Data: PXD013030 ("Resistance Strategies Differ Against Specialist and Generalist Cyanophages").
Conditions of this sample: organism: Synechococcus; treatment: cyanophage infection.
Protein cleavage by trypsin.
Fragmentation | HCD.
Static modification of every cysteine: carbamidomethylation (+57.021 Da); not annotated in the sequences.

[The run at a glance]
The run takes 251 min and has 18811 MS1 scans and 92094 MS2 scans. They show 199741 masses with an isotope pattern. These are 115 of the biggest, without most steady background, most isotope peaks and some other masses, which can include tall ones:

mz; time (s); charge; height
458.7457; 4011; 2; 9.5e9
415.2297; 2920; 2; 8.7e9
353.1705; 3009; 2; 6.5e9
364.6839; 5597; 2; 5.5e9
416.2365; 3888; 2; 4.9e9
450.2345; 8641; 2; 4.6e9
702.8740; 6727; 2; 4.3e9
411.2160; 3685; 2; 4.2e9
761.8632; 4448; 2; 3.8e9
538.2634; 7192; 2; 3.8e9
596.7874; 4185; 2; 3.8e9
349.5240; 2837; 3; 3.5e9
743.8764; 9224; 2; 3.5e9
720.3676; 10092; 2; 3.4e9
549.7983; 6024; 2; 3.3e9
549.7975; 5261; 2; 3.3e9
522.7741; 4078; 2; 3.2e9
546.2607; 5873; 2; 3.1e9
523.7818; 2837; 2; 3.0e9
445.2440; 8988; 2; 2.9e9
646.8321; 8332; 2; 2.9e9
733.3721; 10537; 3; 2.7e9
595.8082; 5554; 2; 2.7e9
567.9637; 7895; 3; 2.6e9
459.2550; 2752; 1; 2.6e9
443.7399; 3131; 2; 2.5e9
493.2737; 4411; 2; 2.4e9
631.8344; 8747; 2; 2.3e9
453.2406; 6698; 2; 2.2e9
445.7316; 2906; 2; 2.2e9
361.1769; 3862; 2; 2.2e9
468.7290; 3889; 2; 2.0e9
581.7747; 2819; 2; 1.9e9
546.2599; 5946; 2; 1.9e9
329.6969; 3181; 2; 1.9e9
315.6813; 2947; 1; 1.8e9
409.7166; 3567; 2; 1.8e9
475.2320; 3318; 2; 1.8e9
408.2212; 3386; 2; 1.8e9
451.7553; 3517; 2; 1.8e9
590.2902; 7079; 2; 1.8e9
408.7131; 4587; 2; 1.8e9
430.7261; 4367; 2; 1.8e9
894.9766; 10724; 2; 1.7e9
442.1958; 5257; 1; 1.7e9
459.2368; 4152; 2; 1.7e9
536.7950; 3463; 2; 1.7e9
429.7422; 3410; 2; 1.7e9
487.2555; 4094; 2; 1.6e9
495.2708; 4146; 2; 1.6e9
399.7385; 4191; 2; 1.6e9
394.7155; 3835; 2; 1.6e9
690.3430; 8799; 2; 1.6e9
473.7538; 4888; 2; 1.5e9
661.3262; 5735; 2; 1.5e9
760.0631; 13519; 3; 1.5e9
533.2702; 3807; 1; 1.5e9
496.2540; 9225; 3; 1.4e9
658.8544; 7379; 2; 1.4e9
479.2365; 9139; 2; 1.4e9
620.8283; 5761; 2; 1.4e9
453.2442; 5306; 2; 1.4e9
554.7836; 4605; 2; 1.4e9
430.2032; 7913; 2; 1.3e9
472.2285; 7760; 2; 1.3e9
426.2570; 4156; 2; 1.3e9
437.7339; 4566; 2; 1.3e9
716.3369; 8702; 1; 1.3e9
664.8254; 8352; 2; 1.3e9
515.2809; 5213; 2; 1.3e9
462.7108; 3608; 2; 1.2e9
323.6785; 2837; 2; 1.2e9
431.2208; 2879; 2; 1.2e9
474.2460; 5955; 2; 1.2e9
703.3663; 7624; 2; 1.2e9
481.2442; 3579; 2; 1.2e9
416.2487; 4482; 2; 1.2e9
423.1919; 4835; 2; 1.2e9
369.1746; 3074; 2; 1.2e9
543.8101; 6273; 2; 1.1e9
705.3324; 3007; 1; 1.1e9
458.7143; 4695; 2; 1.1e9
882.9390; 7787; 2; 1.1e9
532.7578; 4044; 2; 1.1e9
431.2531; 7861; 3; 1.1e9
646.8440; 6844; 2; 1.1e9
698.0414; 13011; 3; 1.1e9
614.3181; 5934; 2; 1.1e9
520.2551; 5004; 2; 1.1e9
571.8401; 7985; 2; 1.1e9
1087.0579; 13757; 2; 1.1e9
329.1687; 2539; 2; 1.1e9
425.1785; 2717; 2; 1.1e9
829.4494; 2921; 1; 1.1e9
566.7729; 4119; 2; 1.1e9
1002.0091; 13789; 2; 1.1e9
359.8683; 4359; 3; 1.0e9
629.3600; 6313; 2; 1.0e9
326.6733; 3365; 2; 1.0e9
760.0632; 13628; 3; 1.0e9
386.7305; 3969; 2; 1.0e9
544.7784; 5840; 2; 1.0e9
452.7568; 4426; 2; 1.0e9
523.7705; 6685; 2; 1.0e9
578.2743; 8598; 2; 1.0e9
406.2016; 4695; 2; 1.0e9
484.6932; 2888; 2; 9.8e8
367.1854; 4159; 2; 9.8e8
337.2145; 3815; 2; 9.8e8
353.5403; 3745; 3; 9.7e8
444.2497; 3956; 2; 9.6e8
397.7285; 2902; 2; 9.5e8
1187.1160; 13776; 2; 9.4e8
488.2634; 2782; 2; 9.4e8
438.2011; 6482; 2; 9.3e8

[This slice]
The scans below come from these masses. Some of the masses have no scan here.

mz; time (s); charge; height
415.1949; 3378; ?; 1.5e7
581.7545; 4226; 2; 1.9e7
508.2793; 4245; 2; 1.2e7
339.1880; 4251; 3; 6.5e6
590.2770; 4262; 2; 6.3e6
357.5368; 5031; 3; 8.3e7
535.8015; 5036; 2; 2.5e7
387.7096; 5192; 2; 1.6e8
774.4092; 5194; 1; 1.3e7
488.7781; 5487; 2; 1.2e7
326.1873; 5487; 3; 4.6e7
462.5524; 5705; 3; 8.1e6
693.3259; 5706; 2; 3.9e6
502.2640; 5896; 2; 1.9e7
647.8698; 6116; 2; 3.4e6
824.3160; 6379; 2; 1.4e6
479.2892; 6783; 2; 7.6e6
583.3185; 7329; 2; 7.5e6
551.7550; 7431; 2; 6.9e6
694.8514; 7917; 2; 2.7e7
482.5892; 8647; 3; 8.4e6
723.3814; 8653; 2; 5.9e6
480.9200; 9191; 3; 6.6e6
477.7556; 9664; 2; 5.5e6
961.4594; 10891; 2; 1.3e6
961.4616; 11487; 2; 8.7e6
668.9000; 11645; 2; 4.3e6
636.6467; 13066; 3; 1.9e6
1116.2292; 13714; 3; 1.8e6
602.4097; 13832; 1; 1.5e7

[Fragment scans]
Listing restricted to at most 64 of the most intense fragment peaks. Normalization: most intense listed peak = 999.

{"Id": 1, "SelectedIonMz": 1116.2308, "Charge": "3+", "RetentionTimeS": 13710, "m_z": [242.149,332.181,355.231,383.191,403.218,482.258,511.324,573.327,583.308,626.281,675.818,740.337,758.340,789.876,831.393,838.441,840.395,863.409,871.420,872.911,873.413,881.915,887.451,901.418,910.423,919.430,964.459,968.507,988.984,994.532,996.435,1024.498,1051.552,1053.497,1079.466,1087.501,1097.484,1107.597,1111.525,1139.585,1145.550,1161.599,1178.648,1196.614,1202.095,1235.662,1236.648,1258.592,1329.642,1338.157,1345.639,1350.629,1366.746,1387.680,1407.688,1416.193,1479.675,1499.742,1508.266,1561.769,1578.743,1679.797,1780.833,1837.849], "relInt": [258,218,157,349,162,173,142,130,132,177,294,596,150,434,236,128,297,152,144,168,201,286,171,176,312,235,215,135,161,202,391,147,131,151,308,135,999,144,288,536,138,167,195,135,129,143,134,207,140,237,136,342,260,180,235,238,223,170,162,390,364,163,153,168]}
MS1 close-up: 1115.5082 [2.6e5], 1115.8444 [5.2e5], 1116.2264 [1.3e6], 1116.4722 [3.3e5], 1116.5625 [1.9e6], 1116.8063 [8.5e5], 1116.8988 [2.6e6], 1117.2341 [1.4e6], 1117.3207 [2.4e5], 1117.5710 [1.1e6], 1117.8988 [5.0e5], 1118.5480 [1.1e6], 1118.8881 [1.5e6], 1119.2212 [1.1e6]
Matched peaks: 1097.48 = b10+, 740.34 = b14++, 789.88 = b15++, 996.44 = b9+, 1578.74 = b15+, 383.19 = int(PGVE), 1350.63 = b13+, 910.42 = b18-H2O++, 1079.47 = b10-H2O+, 840.40 = b16++, 675.82 = b13++, 881.92 = b17-H2O++, 242.15 = int(GLA), 1416.19 = b29++, 1338.16 = b27++, 831.39 = b16-H2O++, 919.43 = b18++, 1407.69 = b29-NH3++, 1479.68 = b14+, 332.18 = y3+, 1387.68 = b28++, 626.28 = b12++, 482.26 = int(PGVEV), 1499.74 = b31-NH3++, 1837.85 = b18+, 1679.80 = b16+, 403.22 = y4+, 1508.27 = b31++, 355.23 = int(GLAI), 1780.83 = b17+, 1024.50 = b20++, 1329.64 = b27-NH3++, 1145.55 = b23++, 583.31 = int(PGVEVT), 573.33 = y6+, 1202.10 = b24++
Putative IDs:
1) TPGHPETFETPGVEVTTGPLGQGISNAVGLAIAE (0.99)

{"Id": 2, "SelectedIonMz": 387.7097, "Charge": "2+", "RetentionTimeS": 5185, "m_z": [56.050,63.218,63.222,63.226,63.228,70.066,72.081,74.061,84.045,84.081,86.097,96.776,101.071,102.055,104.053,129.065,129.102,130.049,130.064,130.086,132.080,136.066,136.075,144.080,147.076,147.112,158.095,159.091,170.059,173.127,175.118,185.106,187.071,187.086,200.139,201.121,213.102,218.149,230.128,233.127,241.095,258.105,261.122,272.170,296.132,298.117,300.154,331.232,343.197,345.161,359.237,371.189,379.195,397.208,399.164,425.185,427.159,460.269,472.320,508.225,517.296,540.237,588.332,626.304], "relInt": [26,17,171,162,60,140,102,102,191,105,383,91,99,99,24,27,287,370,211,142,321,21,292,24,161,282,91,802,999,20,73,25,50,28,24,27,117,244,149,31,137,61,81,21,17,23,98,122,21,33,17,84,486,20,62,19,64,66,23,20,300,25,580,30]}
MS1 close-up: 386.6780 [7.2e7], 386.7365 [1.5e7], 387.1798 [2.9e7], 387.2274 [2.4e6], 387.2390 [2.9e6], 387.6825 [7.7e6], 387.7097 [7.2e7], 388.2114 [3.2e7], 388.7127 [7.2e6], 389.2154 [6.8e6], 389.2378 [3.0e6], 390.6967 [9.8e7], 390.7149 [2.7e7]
Matched peaks: 159.09 = imm W, 588.33 = y6+, 379.20 = precursor-NH3++, 86.10 = imm L/I, 517.30 = y5+, 129.10 = y1-H2O+, 147.11 = y1+, 218.15 = y2+, 84.05 = imm E-H2O, 230.13 = a2+, 130.09 = y1-NH3+, 331.23 = y3+, 84.08 = imm K-NH3, 102.06 = imm E, 300.15 = int(GEL), 371.19 = int(AGEL), 460.27 = y4+, 258.11 = int(AGE), 201.12 = y2-NH3+, 200.14 = y2-H2O+
Putative IDs:
1) WAGELAK (0.99)

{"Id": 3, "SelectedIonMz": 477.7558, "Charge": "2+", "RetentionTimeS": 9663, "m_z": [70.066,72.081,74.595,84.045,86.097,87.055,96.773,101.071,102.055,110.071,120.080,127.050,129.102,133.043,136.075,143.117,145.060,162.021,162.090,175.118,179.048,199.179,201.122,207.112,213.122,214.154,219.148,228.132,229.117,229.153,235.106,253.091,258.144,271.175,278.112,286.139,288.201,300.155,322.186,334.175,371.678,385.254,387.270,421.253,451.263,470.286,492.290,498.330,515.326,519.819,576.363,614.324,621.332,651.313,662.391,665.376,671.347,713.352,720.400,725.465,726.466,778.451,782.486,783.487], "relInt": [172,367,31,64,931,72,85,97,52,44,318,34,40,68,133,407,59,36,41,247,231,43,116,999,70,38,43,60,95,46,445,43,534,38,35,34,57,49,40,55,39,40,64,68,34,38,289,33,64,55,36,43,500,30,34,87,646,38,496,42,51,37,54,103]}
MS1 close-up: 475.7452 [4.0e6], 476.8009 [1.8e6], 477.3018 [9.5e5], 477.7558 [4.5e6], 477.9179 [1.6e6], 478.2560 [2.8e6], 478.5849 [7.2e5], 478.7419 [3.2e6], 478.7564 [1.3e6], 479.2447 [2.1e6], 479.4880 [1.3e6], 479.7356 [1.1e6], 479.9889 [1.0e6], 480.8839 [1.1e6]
Matched peaks: 207.11 = a2+, 621.33 = y5+, 720.40 = y6+, 235.11 = b2+, 72.08 = imm V, 120.08 = imm F, 492.29 = y4+, 175.12 = y1+, 201.12 = int(VE-CO), 229.12 = int(VE), 421.25 = y3+, 84.05 = imm E-H2O, 334.18 = b3+, 102.06 = imm E, 300.16 = int(VEA), 322.19 = y2+
Putative IDs:
1) SFVEAVFR (0.99)

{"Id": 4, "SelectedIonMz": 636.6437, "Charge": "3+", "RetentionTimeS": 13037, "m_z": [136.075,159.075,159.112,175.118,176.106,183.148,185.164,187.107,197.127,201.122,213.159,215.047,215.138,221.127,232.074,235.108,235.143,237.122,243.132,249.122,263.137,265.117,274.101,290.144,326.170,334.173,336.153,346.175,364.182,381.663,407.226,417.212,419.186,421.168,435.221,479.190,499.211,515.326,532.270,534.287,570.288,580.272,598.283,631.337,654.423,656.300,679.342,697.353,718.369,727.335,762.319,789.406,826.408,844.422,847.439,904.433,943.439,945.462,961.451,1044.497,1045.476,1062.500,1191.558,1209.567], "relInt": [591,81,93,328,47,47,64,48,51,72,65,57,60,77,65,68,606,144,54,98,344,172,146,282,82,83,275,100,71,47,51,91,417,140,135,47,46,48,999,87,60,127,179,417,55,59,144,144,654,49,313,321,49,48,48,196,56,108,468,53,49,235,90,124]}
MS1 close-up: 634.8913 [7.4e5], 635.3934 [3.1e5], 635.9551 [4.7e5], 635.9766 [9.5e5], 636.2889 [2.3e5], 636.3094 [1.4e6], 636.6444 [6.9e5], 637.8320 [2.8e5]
Matched peaks: 532.27 = y4+, 718.37 = y6+, 235.14 = a2+, 136.08 = imm Y, 961.45 = y9+, 419.19 = y3+, 631.34 = y5+, 263.14 = b2+, 175.12 = y1+, 789.41 = y7+, 290.14 = y2+, 336.15 = int(TYA), 1062.50 = y10+, 904.43 = y8+, 598.28 = b5+, 265.12 = int(TY), 274.10 = int(TGD), 237.12 = int(TY-CO), 421.17 = int(FTGD), 435.22 = int(VTYA), 580.27 = b5-H2O+, 1209.57 = y11+, 346.18 = b3-H2O+, 249.12 = int(TF), 159.11 = int(SV-CO), 1191.56 = y11-H2O+, 159.08 = int(TG), 221.13 = int(TF-CO), 201.12 = int(VT), 364.18 = b3+, 235.11 = int(YA), 213.16 = int(VL), 185.16 = int(VL-CO), 215.14 = int(LE-CO), 570.29 = a5+, 943.44 = y9-H2O+, 243.13 = int(LE), 1044.50 = y10-H2O+, 1045.48 = y10-NH3+, 187.11 = int(SV)
Putative IDs:
1) YVTYATFTGDASVLEDR (0.90)

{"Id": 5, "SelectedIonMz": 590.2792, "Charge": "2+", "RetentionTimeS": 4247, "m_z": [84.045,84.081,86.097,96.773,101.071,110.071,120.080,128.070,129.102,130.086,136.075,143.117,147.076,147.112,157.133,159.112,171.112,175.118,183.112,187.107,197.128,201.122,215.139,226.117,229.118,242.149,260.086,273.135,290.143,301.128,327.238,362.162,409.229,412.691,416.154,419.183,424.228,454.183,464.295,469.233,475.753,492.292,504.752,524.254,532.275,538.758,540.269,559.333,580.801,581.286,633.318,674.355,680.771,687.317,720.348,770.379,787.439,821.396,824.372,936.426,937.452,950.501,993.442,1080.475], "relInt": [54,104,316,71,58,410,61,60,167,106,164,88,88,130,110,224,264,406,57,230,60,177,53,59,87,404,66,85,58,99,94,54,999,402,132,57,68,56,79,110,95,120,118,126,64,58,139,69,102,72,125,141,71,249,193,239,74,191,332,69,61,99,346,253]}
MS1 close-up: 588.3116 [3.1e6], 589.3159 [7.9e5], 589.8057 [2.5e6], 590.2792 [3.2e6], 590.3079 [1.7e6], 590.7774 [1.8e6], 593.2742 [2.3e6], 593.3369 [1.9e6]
Matched peaks: 175.12 = y1+, 993.44 = y9+, 86.10 = imm L/I, 1080.48 = y10+, 187.11 = b2+, 159.11 = a2+, 720.35 = y6+, 821.40 = y7+, 633.32 = y5+, 936.43 = y8+, 260.09 = int(SGD), 532.28 = y4+, 226.12 = b3-H2O+, 290.14 = y2+, 419.18 = y3+, 84.05 = imm E-H2O
Putative IDs:
1) VSGDTSTLEDR (0.99)

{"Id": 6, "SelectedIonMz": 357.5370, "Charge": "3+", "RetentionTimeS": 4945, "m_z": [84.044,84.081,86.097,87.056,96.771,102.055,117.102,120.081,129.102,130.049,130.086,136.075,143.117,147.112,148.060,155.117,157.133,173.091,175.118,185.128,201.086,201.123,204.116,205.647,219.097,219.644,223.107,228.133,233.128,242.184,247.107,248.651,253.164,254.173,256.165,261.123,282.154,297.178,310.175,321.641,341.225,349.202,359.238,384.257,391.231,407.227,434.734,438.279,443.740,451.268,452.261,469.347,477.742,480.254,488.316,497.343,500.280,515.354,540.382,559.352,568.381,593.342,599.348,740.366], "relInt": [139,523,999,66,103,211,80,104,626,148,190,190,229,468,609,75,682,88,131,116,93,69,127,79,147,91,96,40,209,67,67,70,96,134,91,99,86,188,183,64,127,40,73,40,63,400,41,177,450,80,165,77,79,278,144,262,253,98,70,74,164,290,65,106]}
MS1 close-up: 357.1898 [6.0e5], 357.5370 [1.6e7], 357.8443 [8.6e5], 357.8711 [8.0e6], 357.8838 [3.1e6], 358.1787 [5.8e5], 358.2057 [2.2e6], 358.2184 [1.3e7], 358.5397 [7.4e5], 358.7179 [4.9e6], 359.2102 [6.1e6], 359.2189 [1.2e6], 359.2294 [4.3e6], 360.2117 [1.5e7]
Matched peaks: 86.10 = imm L/I, 157.13 = a2+, 129.10 = y1-H2O+, 84.08 = imm K-NH3, 147.11 = y1+, 443.74 = y7++, 407.23 = y3+, 480.25 = int(RPPE), 500.28 = y8++, 102.06 = imm E, 130.09 = y1-NH3+, 136.08 = imm Y, 310.18 = y2+, 438.28 = b4+, 84.04 = imm E-H2O, 341.23 = b3+, 204.12 = y3++, 185.13 = b2+, 219.64 = b4++, 434.73 = y7-H2O++
Putative IDs:
1) AIRPPEPYK (0.99)

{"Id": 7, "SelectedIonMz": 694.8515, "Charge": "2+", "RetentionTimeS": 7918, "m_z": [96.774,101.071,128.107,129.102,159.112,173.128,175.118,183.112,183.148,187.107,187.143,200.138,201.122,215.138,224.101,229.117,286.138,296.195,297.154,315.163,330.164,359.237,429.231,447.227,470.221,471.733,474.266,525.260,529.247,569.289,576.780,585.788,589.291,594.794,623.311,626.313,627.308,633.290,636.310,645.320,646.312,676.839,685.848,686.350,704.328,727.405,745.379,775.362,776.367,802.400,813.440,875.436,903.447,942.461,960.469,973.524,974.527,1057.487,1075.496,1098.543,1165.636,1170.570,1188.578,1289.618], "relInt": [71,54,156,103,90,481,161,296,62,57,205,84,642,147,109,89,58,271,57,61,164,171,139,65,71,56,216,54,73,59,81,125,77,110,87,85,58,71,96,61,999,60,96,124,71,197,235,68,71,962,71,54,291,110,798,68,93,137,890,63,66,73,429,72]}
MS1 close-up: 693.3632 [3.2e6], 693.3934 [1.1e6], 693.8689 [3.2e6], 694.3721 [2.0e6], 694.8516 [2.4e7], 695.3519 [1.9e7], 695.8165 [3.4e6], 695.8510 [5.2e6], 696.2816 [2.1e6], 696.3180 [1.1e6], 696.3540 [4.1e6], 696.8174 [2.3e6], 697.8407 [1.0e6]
Matched peaks: 646.31 = y6+, 802.40 = y8+, 1075.50 = y11+, 960.47 = y10+, 201.12 = b2+, 173.13 = a2+, 1188.58 = y12+, 183.11 = b2-H2O+, 903.45 = y9+, 296.20 = b3-H2O+, 745.38 = y7+, 474.27 = y4+, 187.14 = int(TI-CO), 359.24 = y3+, 330.16 = int(TID), 175.12 = y1+, 215.14 = int(TI), 429.23 = b4+, 1057.49 = y11-H2O+, 585.79 = y12-H2O++, 686.35 = precursor-H2O++ M+1, 942.46 = y10-H2O+, 594.79 = y12++, 636.31 = y13-H2O++, 685.85 = precursor-H2O++, 229.12 = int(ID), 626.31 = b7-H2O+, 589.29 = y5+, 529.25 = y11-H2O++, 1170.57 = y12-H2O+, 1289.62 = y13+, 645.32 = y13++, 315.16 = int(GTGV), 569.29 = b6-H2O+, 286.14 = int(IDG), 471.73 = y10-H2O++
Putative IDs:
1) VTIDGTGVGDDALR (0.99)

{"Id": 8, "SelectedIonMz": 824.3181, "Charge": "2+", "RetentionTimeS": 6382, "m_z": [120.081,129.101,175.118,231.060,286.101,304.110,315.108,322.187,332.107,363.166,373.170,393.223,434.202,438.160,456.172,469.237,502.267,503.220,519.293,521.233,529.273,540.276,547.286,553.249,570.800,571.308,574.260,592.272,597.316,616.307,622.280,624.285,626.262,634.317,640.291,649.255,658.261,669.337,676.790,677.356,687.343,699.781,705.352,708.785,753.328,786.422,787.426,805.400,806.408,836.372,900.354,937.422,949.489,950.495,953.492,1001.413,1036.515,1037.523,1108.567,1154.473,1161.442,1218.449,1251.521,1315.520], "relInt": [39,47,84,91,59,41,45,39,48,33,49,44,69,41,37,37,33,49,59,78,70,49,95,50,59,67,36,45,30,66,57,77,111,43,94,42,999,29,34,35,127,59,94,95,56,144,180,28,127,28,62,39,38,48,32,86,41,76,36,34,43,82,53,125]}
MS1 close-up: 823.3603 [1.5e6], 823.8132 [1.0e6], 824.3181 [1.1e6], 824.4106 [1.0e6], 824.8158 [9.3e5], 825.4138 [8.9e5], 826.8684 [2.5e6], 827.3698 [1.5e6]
Matched peaks: 658.26 = y11++, 1315.52 = y11+, 626.26 = y11-CH4SO++, 708.79 = y12++, 231.06 = b2+, 1001.41 = y8+, 175.12 = y1+, 1218.45 = y10+, 624.29 = y5+, 900.35 = y7+, 699.78 = y12-H2O++, 753.33 = y6+, 1251.52 = y11-CH4SO+, 553.25 = y4+, 332.11 = b3+, 315.11 = int(PGC), 393.22 = y3+, 1161.44 = y9+, 649.26 = y11-H2O++, 304.11 = a3+, 120.08 = imm F, 322.19 = y2+, 1154.47 = y10-CH4SO+, 676.79 = y12-CH4SO++, 836.37 = y7-CH4SO+
Putative IDs:
1) DDTPGCTM(ox)EACAFR isolated at M+1 (0.99)

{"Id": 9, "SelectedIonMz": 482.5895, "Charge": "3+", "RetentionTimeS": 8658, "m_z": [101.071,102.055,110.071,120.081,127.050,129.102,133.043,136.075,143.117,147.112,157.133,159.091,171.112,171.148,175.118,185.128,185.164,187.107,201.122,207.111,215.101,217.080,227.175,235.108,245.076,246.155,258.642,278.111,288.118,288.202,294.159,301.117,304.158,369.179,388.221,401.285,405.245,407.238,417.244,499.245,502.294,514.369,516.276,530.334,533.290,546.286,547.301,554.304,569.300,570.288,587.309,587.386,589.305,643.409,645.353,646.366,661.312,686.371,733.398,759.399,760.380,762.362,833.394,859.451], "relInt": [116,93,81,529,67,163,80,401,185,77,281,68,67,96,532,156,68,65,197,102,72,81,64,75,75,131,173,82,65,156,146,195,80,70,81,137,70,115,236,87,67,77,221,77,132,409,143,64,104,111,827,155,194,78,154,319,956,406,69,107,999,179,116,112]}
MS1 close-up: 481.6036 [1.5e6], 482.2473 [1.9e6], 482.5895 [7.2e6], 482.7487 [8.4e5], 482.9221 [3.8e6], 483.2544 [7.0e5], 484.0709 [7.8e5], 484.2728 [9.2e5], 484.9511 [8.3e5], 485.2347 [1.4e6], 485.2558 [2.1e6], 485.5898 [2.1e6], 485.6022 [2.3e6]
Matched peaks: 760.38 = y6+, 587.31 = b6+, 175.12 = y1+, 686.37 = b7+, 417.24 = y3+, 516.28 = b5+, 258.64 = b5++, 294.16 = b6++, 101.07 = imm Q, 859.45 = y7+, 570.29 = b6-NH3+, 569.30 = b6-H2O+, 102.06 = imm E, 499.25 = b5-NH3+, 388.22 = b4+, 304.16 = y2+
Putative IDs:
1) KSTAQAVIDDLER (0.99)

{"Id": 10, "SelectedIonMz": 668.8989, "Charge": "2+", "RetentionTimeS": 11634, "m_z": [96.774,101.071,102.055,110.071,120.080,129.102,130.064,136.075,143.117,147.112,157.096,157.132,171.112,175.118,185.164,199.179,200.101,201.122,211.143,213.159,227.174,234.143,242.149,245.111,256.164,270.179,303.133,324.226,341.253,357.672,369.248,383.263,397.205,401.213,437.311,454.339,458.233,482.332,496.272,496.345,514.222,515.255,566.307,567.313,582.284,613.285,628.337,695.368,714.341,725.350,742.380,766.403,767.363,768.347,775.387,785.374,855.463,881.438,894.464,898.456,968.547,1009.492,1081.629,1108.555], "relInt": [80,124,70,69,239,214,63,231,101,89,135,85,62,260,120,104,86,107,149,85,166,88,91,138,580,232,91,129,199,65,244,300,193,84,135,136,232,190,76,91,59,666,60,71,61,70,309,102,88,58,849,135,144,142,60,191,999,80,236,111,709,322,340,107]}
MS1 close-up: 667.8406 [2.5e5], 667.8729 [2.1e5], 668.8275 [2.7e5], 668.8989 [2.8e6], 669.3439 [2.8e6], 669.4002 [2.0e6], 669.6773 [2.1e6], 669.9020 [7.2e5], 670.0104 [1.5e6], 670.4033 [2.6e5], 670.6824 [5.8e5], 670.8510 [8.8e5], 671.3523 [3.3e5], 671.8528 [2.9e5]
Matched peaks: 855.46 = y8+, 742.38 = y7+, 968.55 = y9+, 515.26 = y5+, 256.16 = b3+, 1081.63 = y10+, 628.34 = y6+, 383.26 = int(GVLL), 175.12 = y1+, 369.25 = b4+, 458.23 = y4+, 270.18 = int(GVL), 129.10 = a2+, 341.25 = a4+, 482.33 = b5+, 227.17 = int(LL), 454.34 = a5+, 157.10 = b2+, 185.16 = int(VL-CO), 199.18 = int(LL-CO), 143.12 = int(LG-CO), 213.16 = int(VL), 401.21 = y3+, 102.06 = imm E, 171.11 = int(LG), 725.35 = y7-NH3+
Putative IDs:
1) VGVLLLNLGGPER (0.85)
2) VGIVLLNLGGPER (0.10)

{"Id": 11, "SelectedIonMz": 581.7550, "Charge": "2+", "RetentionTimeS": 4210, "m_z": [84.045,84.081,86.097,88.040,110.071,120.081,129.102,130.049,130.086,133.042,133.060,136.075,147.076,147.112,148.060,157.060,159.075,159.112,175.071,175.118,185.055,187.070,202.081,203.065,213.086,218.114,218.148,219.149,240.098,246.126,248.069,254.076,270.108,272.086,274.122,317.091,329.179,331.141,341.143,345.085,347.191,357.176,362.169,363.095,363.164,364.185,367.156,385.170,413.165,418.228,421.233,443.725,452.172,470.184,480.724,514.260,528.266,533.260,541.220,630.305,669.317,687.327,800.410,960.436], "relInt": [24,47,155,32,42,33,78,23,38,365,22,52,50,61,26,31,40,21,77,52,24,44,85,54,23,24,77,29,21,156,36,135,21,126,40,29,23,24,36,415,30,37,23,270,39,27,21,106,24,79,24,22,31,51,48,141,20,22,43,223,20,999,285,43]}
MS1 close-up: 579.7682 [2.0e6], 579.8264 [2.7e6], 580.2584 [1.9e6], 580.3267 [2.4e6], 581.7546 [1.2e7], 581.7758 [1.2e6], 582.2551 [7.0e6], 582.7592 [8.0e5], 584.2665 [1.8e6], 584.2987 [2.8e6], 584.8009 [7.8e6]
Matched peaks: 687.33 = y7+, 345.09 = b3-H2O+, 133.04 = imm C(cam), 800.41 = y8+, 363.10 = b3+, 630.31 = y6+, 246.13 = int(CI-CO), 86.10 = imm L/I, 418.23 = y4+, 129.10 = y1-H2O+, 175.07 = a2+, 218.15 = y2+, 147.11 = y1+, 203.07 = b2+, 480.72 = y9++, 84.08 = imm K-NH3, 187.07 = int(DA), 960.44 = y9+, 274.12 = int(CI), 159.08 = int(DA-CO), 130.09 = y1-NH3+, 248.07 = int(SC), 341.14 = int(GPDA), 88.04 = a1+, 347.19 = y3+, 219.15 = y2+ M+1, 84.05 = imm E-H2O, 331.14 = int(CIG), 413.17 = int(PDAE), 185.06 = b2-H2O+, 329.18 = y3-H2O+, 213.09 = int(PD), 270.11 = int(GPD), 669.32 = y7-H2O+
Putative IDs:
1) DSCIGPDAEAK (0.99)

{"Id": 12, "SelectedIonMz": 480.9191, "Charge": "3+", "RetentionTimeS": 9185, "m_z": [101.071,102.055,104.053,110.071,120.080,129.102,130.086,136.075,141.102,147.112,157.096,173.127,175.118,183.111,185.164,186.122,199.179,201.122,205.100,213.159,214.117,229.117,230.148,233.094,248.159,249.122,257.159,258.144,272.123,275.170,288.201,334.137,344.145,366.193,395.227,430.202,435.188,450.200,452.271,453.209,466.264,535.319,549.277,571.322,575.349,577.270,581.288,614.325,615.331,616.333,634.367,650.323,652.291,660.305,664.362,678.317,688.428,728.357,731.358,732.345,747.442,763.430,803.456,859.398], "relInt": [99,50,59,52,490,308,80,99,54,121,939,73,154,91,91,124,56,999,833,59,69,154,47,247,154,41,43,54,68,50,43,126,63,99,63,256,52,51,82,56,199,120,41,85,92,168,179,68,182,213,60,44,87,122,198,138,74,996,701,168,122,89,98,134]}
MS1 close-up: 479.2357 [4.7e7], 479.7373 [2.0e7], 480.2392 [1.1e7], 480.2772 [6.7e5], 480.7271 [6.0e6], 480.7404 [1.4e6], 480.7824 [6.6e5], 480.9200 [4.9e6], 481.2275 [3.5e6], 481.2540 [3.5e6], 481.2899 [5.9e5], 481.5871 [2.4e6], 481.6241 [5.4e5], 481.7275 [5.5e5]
Matched peaks: 120.08 = imm F, 129.10 = y1-H2O+, 430.20 = b4+, 664.36 = y5+, 577.27 = b5+, 678.32 = b6+, 660.31 = b6-H2O+, 147.11 = y1+, 535.32 = y4+, 101.07 = imm Q, 763.43 = y6+, 130.09 = y1-NH3+, 258.14 = y2-NH3+, 102.06 = imm E, 275.17 = y2+, 650.32 = a6+, 257.16 = y2-H2O+, 549.28 = a5+
Putative IDs:
1) RGSEFTVEFLQK (0.99)

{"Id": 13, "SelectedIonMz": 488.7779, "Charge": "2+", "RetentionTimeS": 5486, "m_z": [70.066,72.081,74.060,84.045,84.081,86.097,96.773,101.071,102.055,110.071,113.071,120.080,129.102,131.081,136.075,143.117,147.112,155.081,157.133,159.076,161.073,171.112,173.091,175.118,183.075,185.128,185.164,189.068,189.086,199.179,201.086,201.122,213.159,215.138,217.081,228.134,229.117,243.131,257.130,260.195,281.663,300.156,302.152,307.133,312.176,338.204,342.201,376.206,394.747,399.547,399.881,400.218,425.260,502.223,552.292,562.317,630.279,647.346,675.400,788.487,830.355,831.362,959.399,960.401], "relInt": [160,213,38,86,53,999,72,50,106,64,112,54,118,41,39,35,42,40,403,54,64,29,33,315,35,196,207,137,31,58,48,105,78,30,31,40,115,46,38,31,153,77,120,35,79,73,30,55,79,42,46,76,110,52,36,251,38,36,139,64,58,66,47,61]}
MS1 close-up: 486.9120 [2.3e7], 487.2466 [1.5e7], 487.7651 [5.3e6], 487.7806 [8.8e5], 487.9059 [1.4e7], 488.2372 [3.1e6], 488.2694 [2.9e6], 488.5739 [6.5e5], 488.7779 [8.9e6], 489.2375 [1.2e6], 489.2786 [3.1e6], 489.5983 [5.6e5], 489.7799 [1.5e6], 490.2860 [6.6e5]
Matched peaks: 86.10 = imm L/I, 175.12 = y1+, 562.32 = y4+, 281.66 = y4++, 675.40 = y5+, 189.07 = b2+, 302.15 = b3+, 425.26 = y3+, 312.18 = y2+, 394.75 = y6++, 338.20 = y5++, 161.07 = a2+, 788.49 = y6+, 110.07 = imm H, 552.29 = b5+
Putative IDs:
1) GMLLHIHR (0.99)

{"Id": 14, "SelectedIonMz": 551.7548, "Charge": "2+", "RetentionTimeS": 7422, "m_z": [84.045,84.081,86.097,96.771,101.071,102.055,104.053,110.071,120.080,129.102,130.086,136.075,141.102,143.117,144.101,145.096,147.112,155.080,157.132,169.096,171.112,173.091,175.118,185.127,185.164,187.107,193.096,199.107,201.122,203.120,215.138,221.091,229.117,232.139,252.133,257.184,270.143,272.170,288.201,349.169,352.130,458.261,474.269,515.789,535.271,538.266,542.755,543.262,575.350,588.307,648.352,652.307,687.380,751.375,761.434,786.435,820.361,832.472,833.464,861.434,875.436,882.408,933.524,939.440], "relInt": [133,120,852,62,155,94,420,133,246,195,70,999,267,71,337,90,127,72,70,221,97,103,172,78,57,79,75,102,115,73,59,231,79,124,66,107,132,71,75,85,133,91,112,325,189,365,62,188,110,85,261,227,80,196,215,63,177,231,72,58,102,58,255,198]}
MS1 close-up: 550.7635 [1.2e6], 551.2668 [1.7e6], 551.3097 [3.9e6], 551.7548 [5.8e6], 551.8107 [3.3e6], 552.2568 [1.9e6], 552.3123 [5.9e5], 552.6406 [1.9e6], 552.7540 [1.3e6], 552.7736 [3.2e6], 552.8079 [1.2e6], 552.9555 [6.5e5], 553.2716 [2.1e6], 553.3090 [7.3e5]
Matched peaks: 136.08 = imm Y, 104.05 = imm M, 538.27 = y4+, 120.08 = imm F, 221.09 = b2+, 652.31 = y5+, 939.44 = y8+, 751.38 = y6+, 129.10 = y1-H2O+, 352.13 = b3+, 147.11 = y1+, 84.08 = imm K-NH3, 474.27 = y4-CH4SO+, 875.44 = y8-CH4SO+, 588.31 = y5-CH4SO+, 687.38 = y6-CH4SO+, 193.10 = a2+, 130.09 = y1-NH3+, 882.41 = y7+
Putative IDs:
1) YGMVNPM(ox)FK (0.99)
Looks chimeric with: APTALLSVSDK (2+, m/z 551.31): 169.10 = b2+, 270.14 = b3+, 349.17 = y3+, 535.27 = y5+, 648.35 = y6+, 761.43 = y7+, 832.47 = y8+, 933.52 = y9+

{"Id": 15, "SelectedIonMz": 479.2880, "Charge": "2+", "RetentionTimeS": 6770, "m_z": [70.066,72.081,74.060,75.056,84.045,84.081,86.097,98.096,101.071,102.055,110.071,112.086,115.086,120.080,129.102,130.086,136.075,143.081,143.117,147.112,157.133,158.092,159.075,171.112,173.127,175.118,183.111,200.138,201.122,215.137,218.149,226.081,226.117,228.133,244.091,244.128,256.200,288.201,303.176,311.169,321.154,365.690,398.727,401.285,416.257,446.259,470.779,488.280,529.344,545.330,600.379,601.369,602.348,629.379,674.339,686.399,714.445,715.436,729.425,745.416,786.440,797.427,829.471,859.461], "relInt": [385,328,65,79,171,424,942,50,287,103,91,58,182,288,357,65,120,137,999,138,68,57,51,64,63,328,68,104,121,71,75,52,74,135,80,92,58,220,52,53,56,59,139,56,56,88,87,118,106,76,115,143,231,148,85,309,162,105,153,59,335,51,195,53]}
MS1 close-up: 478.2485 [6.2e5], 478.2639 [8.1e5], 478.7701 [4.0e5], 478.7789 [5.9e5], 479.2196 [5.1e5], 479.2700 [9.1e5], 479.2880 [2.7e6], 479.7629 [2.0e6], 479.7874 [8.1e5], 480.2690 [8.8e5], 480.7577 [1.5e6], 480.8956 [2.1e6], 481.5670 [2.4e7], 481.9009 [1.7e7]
Matched peaks: 86.10 = imm L/I, 84.08 = imm K-NH3, 175.12 = y1+, 288.20 = y2+, 829.47 = y7+, 84.05 = imm E-H2O, 714.45 = y6+, 601.37 = y5+, 488.28 = y4+, 102.06 = imm E, 244.13 = b2+, 470.78 = precursor-NH3++, 226.12 = b2-H2O+, 112.09 = imm R-NH3, 158.09 = y1-NH3+
Putative IDs:
1) KDLLEALR (0.99)

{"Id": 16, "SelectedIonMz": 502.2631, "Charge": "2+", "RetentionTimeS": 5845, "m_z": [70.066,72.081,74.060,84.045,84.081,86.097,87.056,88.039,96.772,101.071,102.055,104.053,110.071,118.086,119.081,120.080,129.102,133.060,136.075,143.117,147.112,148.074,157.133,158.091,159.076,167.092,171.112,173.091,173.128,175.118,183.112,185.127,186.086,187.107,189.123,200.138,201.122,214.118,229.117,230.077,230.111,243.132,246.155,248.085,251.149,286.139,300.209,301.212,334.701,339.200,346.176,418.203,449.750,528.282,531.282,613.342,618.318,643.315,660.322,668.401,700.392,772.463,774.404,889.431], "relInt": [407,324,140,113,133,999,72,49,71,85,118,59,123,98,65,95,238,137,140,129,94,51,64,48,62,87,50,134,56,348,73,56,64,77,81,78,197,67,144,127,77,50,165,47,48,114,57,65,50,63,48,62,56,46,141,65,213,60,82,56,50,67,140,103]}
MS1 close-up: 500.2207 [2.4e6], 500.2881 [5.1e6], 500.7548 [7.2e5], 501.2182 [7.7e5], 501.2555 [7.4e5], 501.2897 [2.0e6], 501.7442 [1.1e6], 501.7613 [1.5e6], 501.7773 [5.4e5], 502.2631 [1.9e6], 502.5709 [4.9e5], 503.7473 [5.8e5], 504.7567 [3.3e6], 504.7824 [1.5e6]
Matched peaks: 86.10 = imm L/I, 175.12 = y1+, 72.08 = imm V, 618.32 = y6+, 201.12 = a2+, 246.16 = y2+, 229.12 = b2+, 531.28 = y5+, 774.40 = y8+, 286.14 = b3+, 889.43 = y9+, 88.04 = imm D, 158.09 = y1-NH3+
Putative IDs:
1) IDGVSVADAR isolated at M+1 (0.99)

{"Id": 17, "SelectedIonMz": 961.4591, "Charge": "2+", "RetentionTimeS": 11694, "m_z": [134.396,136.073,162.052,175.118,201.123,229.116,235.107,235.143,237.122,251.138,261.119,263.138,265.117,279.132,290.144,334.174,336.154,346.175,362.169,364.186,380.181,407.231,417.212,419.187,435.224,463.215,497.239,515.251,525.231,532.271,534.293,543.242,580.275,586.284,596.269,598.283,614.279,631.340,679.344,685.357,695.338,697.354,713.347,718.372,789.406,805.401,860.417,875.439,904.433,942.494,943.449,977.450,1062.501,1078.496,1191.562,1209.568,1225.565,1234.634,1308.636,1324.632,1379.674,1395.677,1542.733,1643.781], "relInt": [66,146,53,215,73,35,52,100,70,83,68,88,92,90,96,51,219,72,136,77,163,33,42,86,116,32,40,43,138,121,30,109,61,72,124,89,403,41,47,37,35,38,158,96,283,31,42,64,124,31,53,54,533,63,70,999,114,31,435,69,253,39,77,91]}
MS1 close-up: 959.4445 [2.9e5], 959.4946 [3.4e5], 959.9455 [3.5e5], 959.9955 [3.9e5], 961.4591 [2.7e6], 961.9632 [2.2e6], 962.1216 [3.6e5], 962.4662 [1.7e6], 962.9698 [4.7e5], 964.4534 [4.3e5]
Matched peaks: nothing assigned
Putative IDs: unassigned

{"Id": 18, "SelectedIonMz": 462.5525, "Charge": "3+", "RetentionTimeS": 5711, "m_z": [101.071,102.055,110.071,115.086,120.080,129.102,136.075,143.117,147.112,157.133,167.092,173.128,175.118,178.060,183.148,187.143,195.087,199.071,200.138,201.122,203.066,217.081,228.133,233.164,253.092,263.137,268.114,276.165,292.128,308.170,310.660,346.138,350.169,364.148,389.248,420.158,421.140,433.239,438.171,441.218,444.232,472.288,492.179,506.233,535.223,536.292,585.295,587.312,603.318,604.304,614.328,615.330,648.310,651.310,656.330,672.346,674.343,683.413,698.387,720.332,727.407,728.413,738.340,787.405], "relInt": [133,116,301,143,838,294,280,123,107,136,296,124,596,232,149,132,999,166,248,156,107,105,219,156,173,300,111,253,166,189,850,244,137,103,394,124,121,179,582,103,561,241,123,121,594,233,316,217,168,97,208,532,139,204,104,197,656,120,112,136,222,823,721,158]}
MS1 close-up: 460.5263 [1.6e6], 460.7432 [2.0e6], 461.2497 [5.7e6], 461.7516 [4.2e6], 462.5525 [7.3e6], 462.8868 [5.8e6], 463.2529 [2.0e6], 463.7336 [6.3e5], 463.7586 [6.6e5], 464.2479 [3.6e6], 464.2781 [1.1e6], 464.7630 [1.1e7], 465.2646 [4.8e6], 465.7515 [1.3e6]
Matched peaks: 738.34 = y6+, 674.34 = y6-CH4SO+, 175.12 = y1+, 535.22 = b5+, 438.17 = b4+, 389.25 = y3+, 110.07 = imm H, 276.17 = y2+, 472.29 = y4-CH4SO+, 587.31 = y5-CH4SO+, 651.31 = y5+, 648.31 = b6+, 720.33 = y6-H2O+, 420.16 = b4-H2O+, 421.14 = b4-NH3+, 268.11 = b5++, 441.22 = precursor-CH4SO+++
Putative IDs:
1) ANHDPISDM(ox)LTR (0.99)

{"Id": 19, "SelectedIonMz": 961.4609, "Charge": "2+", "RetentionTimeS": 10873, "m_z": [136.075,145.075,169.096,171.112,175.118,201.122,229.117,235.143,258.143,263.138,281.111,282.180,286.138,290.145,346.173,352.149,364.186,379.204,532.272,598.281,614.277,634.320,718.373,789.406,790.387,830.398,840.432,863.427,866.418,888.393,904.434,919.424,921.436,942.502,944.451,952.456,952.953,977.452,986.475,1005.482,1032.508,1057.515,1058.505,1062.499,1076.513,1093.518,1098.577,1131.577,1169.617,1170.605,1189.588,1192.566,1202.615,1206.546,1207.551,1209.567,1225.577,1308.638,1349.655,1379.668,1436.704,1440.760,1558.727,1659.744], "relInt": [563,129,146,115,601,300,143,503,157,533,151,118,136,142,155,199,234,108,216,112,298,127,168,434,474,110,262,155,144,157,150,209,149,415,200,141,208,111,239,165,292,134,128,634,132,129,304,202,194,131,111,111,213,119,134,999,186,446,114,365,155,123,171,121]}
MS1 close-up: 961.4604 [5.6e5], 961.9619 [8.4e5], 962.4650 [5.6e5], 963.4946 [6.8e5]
Matched peaks: nothing assigned
Putative IDs: none found

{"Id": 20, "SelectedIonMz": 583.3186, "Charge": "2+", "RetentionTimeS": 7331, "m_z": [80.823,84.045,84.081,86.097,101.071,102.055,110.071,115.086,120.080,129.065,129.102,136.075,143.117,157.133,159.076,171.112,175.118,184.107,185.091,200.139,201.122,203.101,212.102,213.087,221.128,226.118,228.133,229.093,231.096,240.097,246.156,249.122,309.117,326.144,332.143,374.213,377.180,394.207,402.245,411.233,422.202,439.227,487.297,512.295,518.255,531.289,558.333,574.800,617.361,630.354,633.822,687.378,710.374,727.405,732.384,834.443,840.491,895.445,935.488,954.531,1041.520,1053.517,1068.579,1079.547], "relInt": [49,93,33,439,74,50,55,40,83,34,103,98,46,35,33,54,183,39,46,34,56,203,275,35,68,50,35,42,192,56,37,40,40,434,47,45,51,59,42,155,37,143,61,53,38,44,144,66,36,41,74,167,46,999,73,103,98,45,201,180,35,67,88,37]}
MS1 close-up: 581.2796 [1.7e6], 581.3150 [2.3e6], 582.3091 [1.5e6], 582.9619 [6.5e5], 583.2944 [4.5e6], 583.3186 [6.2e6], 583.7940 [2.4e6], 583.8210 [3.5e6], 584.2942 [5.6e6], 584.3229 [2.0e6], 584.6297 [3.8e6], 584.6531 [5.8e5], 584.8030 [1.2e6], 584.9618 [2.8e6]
Matched peaks: 727.41 = y6+, 86.10 = imm L/I, 326.14 = b3+, 212.10 = b2+, 175.12 = y1+, 954.53 = y8+, 411.23 = a4+, 439.23 = b4+, 840.49 = y7+, 84.05 = imm E-H2O, 1068.58 = y9+, 574.80 = precursor-NH3++, 102.06 = imm E, 710.37 = y6-NH3+, 531.29 = y4+, 229.09 = int(NN), 402.25 = y3+, 630.35 = y5+, 309.12 = b3-NH3+, 184.11 = a2+, 422.20 = b4-NH3+, 228.13 = int(NL), 200.14 = int(NL-CO)
Putative IDs:
1) PNNLPVELNR (0.99)

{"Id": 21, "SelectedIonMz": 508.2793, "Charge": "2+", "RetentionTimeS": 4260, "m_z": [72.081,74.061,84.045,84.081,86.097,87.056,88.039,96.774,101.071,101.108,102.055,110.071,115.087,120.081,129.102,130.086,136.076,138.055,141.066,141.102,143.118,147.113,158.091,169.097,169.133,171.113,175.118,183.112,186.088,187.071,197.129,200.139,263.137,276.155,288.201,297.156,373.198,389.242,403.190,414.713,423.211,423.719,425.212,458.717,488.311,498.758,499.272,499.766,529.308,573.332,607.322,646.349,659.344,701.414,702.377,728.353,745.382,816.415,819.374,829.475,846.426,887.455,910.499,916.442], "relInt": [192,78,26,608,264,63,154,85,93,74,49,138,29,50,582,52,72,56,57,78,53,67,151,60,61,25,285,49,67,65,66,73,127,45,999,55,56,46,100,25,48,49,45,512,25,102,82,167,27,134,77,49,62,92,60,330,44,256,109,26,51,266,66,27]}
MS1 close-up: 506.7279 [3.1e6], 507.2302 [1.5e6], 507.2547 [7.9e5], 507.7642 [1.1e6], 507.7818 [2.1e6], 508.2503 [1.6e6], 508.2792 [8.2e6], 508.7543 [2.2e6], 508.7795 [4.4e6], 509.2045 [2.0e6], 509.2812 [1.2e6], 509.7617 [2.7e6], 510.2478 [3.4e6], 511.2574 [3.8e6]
Matched peaks: 288.20 = y2+, 84.08 = imm K-NH3, 728.35 = b7+, 175.12 = y1+, 887.46 = y8+, 86.10 = imm L/I, 816.42 = y7+, 499.77 = precursor-NH3++, 88.04 = imm D, 158.09 = y1-NH3+, 573.33 = y5+, 499.27 = precursor-H2O++, 101.11 = a1+, 200.14 = b2+, 186.09 = int(AN), 187.07 = int(EG), 87.06 = imm N, 702.38 = y6+, 297.16 = b3-NH3+, 143.12 = int(GI-CO), 183.11 = b2-NH3+, 102.06 = imm E, 425.21 = b4-H2O+, 84.05 = imm E-H2O, 171.11 = int(GI)
Putative IDs:
1) KANEGIDLR (0.99)

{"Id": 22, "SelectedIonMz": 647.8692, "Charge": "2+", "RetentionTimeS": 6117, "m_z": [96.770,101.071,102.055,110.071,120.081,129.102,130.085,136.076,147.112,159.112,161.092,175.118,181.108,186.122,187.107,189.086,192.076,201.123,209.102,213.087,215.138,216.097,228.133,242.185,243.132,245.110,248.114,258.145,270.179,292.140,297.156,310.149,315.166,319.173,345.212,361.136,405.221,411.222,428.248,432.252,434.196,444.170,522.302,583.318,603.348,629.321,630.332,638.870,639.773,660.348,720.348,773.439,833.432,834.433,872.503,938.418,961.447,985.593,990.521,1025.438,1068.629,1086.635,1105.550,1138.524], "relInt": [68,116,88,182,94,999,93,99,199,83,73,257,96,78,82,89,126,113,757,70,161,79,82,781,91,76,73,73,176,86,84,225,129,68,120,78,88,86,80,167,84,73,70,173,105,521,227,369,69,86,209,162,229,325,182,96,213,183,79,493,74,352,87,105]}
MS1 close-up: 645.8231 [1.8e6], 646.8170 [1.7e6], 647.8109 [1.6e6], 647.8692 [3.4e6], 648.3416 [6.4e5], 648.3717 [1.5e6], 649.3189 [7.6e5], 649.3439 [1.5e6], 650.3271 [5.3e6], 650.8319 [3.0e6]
Matched peaks: 129.10 = y1-H2O+, 209.10 = b2+, 638.87 = precursor-H2O++, 1086.64 = y10+, 310.15 = b3+, 147.11 = y1+, 985.59 = y9+, 872.50 = y8+, 110.07 = imm H, 773.44 = y7+, 345.21 = y3+, 603.35 = y11-H2O++, 181.11 = a2+, 130.09 = y1-NH3+, 102.06 = imm E, 405.22 = b4-H2O+, 292.14 = b3-H2O+, 660.35 = y6+, 428.25 = y8-NH3++, 1068.63 = y10-H2O+, 522.30 = b5+
Putative IDs:
1) AHTLVIVESPTK (0.99)

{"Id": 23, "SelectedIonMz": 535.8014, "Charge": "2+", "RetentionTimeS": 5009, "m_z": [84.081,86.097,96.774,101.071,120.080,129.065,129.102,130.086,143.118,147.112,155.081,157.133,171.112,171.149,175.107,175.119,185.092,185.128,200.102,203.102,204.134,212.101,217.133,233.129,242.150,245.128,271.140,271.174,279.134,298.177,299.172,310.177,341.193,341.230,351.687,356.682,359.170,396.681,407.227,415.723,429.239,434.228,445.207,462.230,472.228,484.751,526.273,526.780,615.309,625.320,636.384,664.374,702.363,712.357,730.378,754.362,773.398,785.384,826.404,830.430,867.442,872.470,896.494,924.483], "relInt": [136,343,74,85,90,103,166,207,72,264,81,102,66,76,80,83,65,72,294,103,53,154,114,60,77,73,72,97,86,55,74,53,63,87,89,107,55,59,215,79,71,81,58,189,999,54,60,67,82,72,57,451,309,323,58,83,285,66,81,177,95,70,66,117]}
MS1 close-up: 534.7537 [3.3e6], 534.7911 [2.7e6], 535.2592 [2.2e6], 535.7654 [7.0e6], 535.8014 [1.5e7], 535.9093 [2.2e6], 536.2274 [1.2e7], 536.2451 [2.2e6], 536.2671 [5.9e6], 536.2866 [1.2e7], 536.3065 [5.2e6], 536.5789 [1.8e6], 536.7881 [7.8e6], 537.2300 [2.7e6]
Same neutral mass as scan 6, in a different charge state. Recurring here: that scan's b2+, b3+, y1+, y2+ and y3+.
Matched peaks: 664.37 = b6+, 86.10 = imm L/I, 712.36 = y6-H2O+, 147.11 = y1+, 407.23 = y3+, 130.09 = y1-NH3+, 129.10 = y1-H2O+, 84.08 = imm K-NH3, 924.48 = b8+, 356.68 = y6-H2O++, 157.13 = a2+, 341.23 = b3+, 615.31 = y5-H2O+, 185.13 = b2+, 896.49 = a8+, 730.38 = y6+, 636.38 = a6+, 310.18 = y2+
Putative IDs:
1) AIRPPEPYK (0.98)

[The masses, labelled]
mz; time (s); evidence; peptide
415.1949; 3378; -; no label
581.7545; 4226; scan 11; DSCIGPDAEAK
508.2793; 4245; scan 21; KANEGIDLR
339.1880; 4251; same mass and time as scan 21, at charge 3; KANEGIDLR
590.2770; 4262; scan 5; VSGDTSTLEDR
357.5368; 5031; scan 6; AIRPPEPYK
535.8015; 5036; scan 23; AIRPPEPYK
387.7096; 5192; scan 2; WAGELAK
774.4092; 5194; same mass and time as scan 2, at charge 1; WAGELAK
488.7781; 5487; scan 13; GMLLHIHR
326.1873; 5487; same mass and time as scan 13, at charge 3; GMLLHIHR
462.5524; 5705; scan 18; ANHDPISDM(ox)LTR
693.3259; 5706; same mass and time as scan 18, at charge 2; ANHDPISDM(ox)LTR
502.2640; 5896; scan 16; IDGVSVADAR isolated at M+1
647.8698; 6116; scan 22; AHTLVIVESPTK
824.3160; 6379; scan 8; DDTPGCTM(ox)EACAFR isolated at M+1
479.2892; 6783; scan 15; KDLLEALR
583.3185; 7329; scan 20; PNNLPVELNR
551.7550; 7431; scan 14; YGMVNPM(ox)FK
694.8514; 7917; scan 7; VTIDGTGVGDDALR
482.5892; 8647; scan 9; KSTAQAVIDDLER
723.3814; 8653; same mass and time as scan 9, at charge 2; KSTAQAVIDDLER
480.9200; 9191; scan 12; RGSEFTVEFLQK
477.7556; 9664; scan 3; SFVEAVFR
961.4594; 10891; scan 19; no label
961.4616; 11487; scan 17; no label
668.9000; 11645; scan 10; VGVLLLNLGGPER
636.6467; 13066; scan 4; YVTYATFTGDASVLEDR
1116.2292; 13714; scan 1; TPGHPETFETPGVEVTTGPLGQGISNAVGLAIAE
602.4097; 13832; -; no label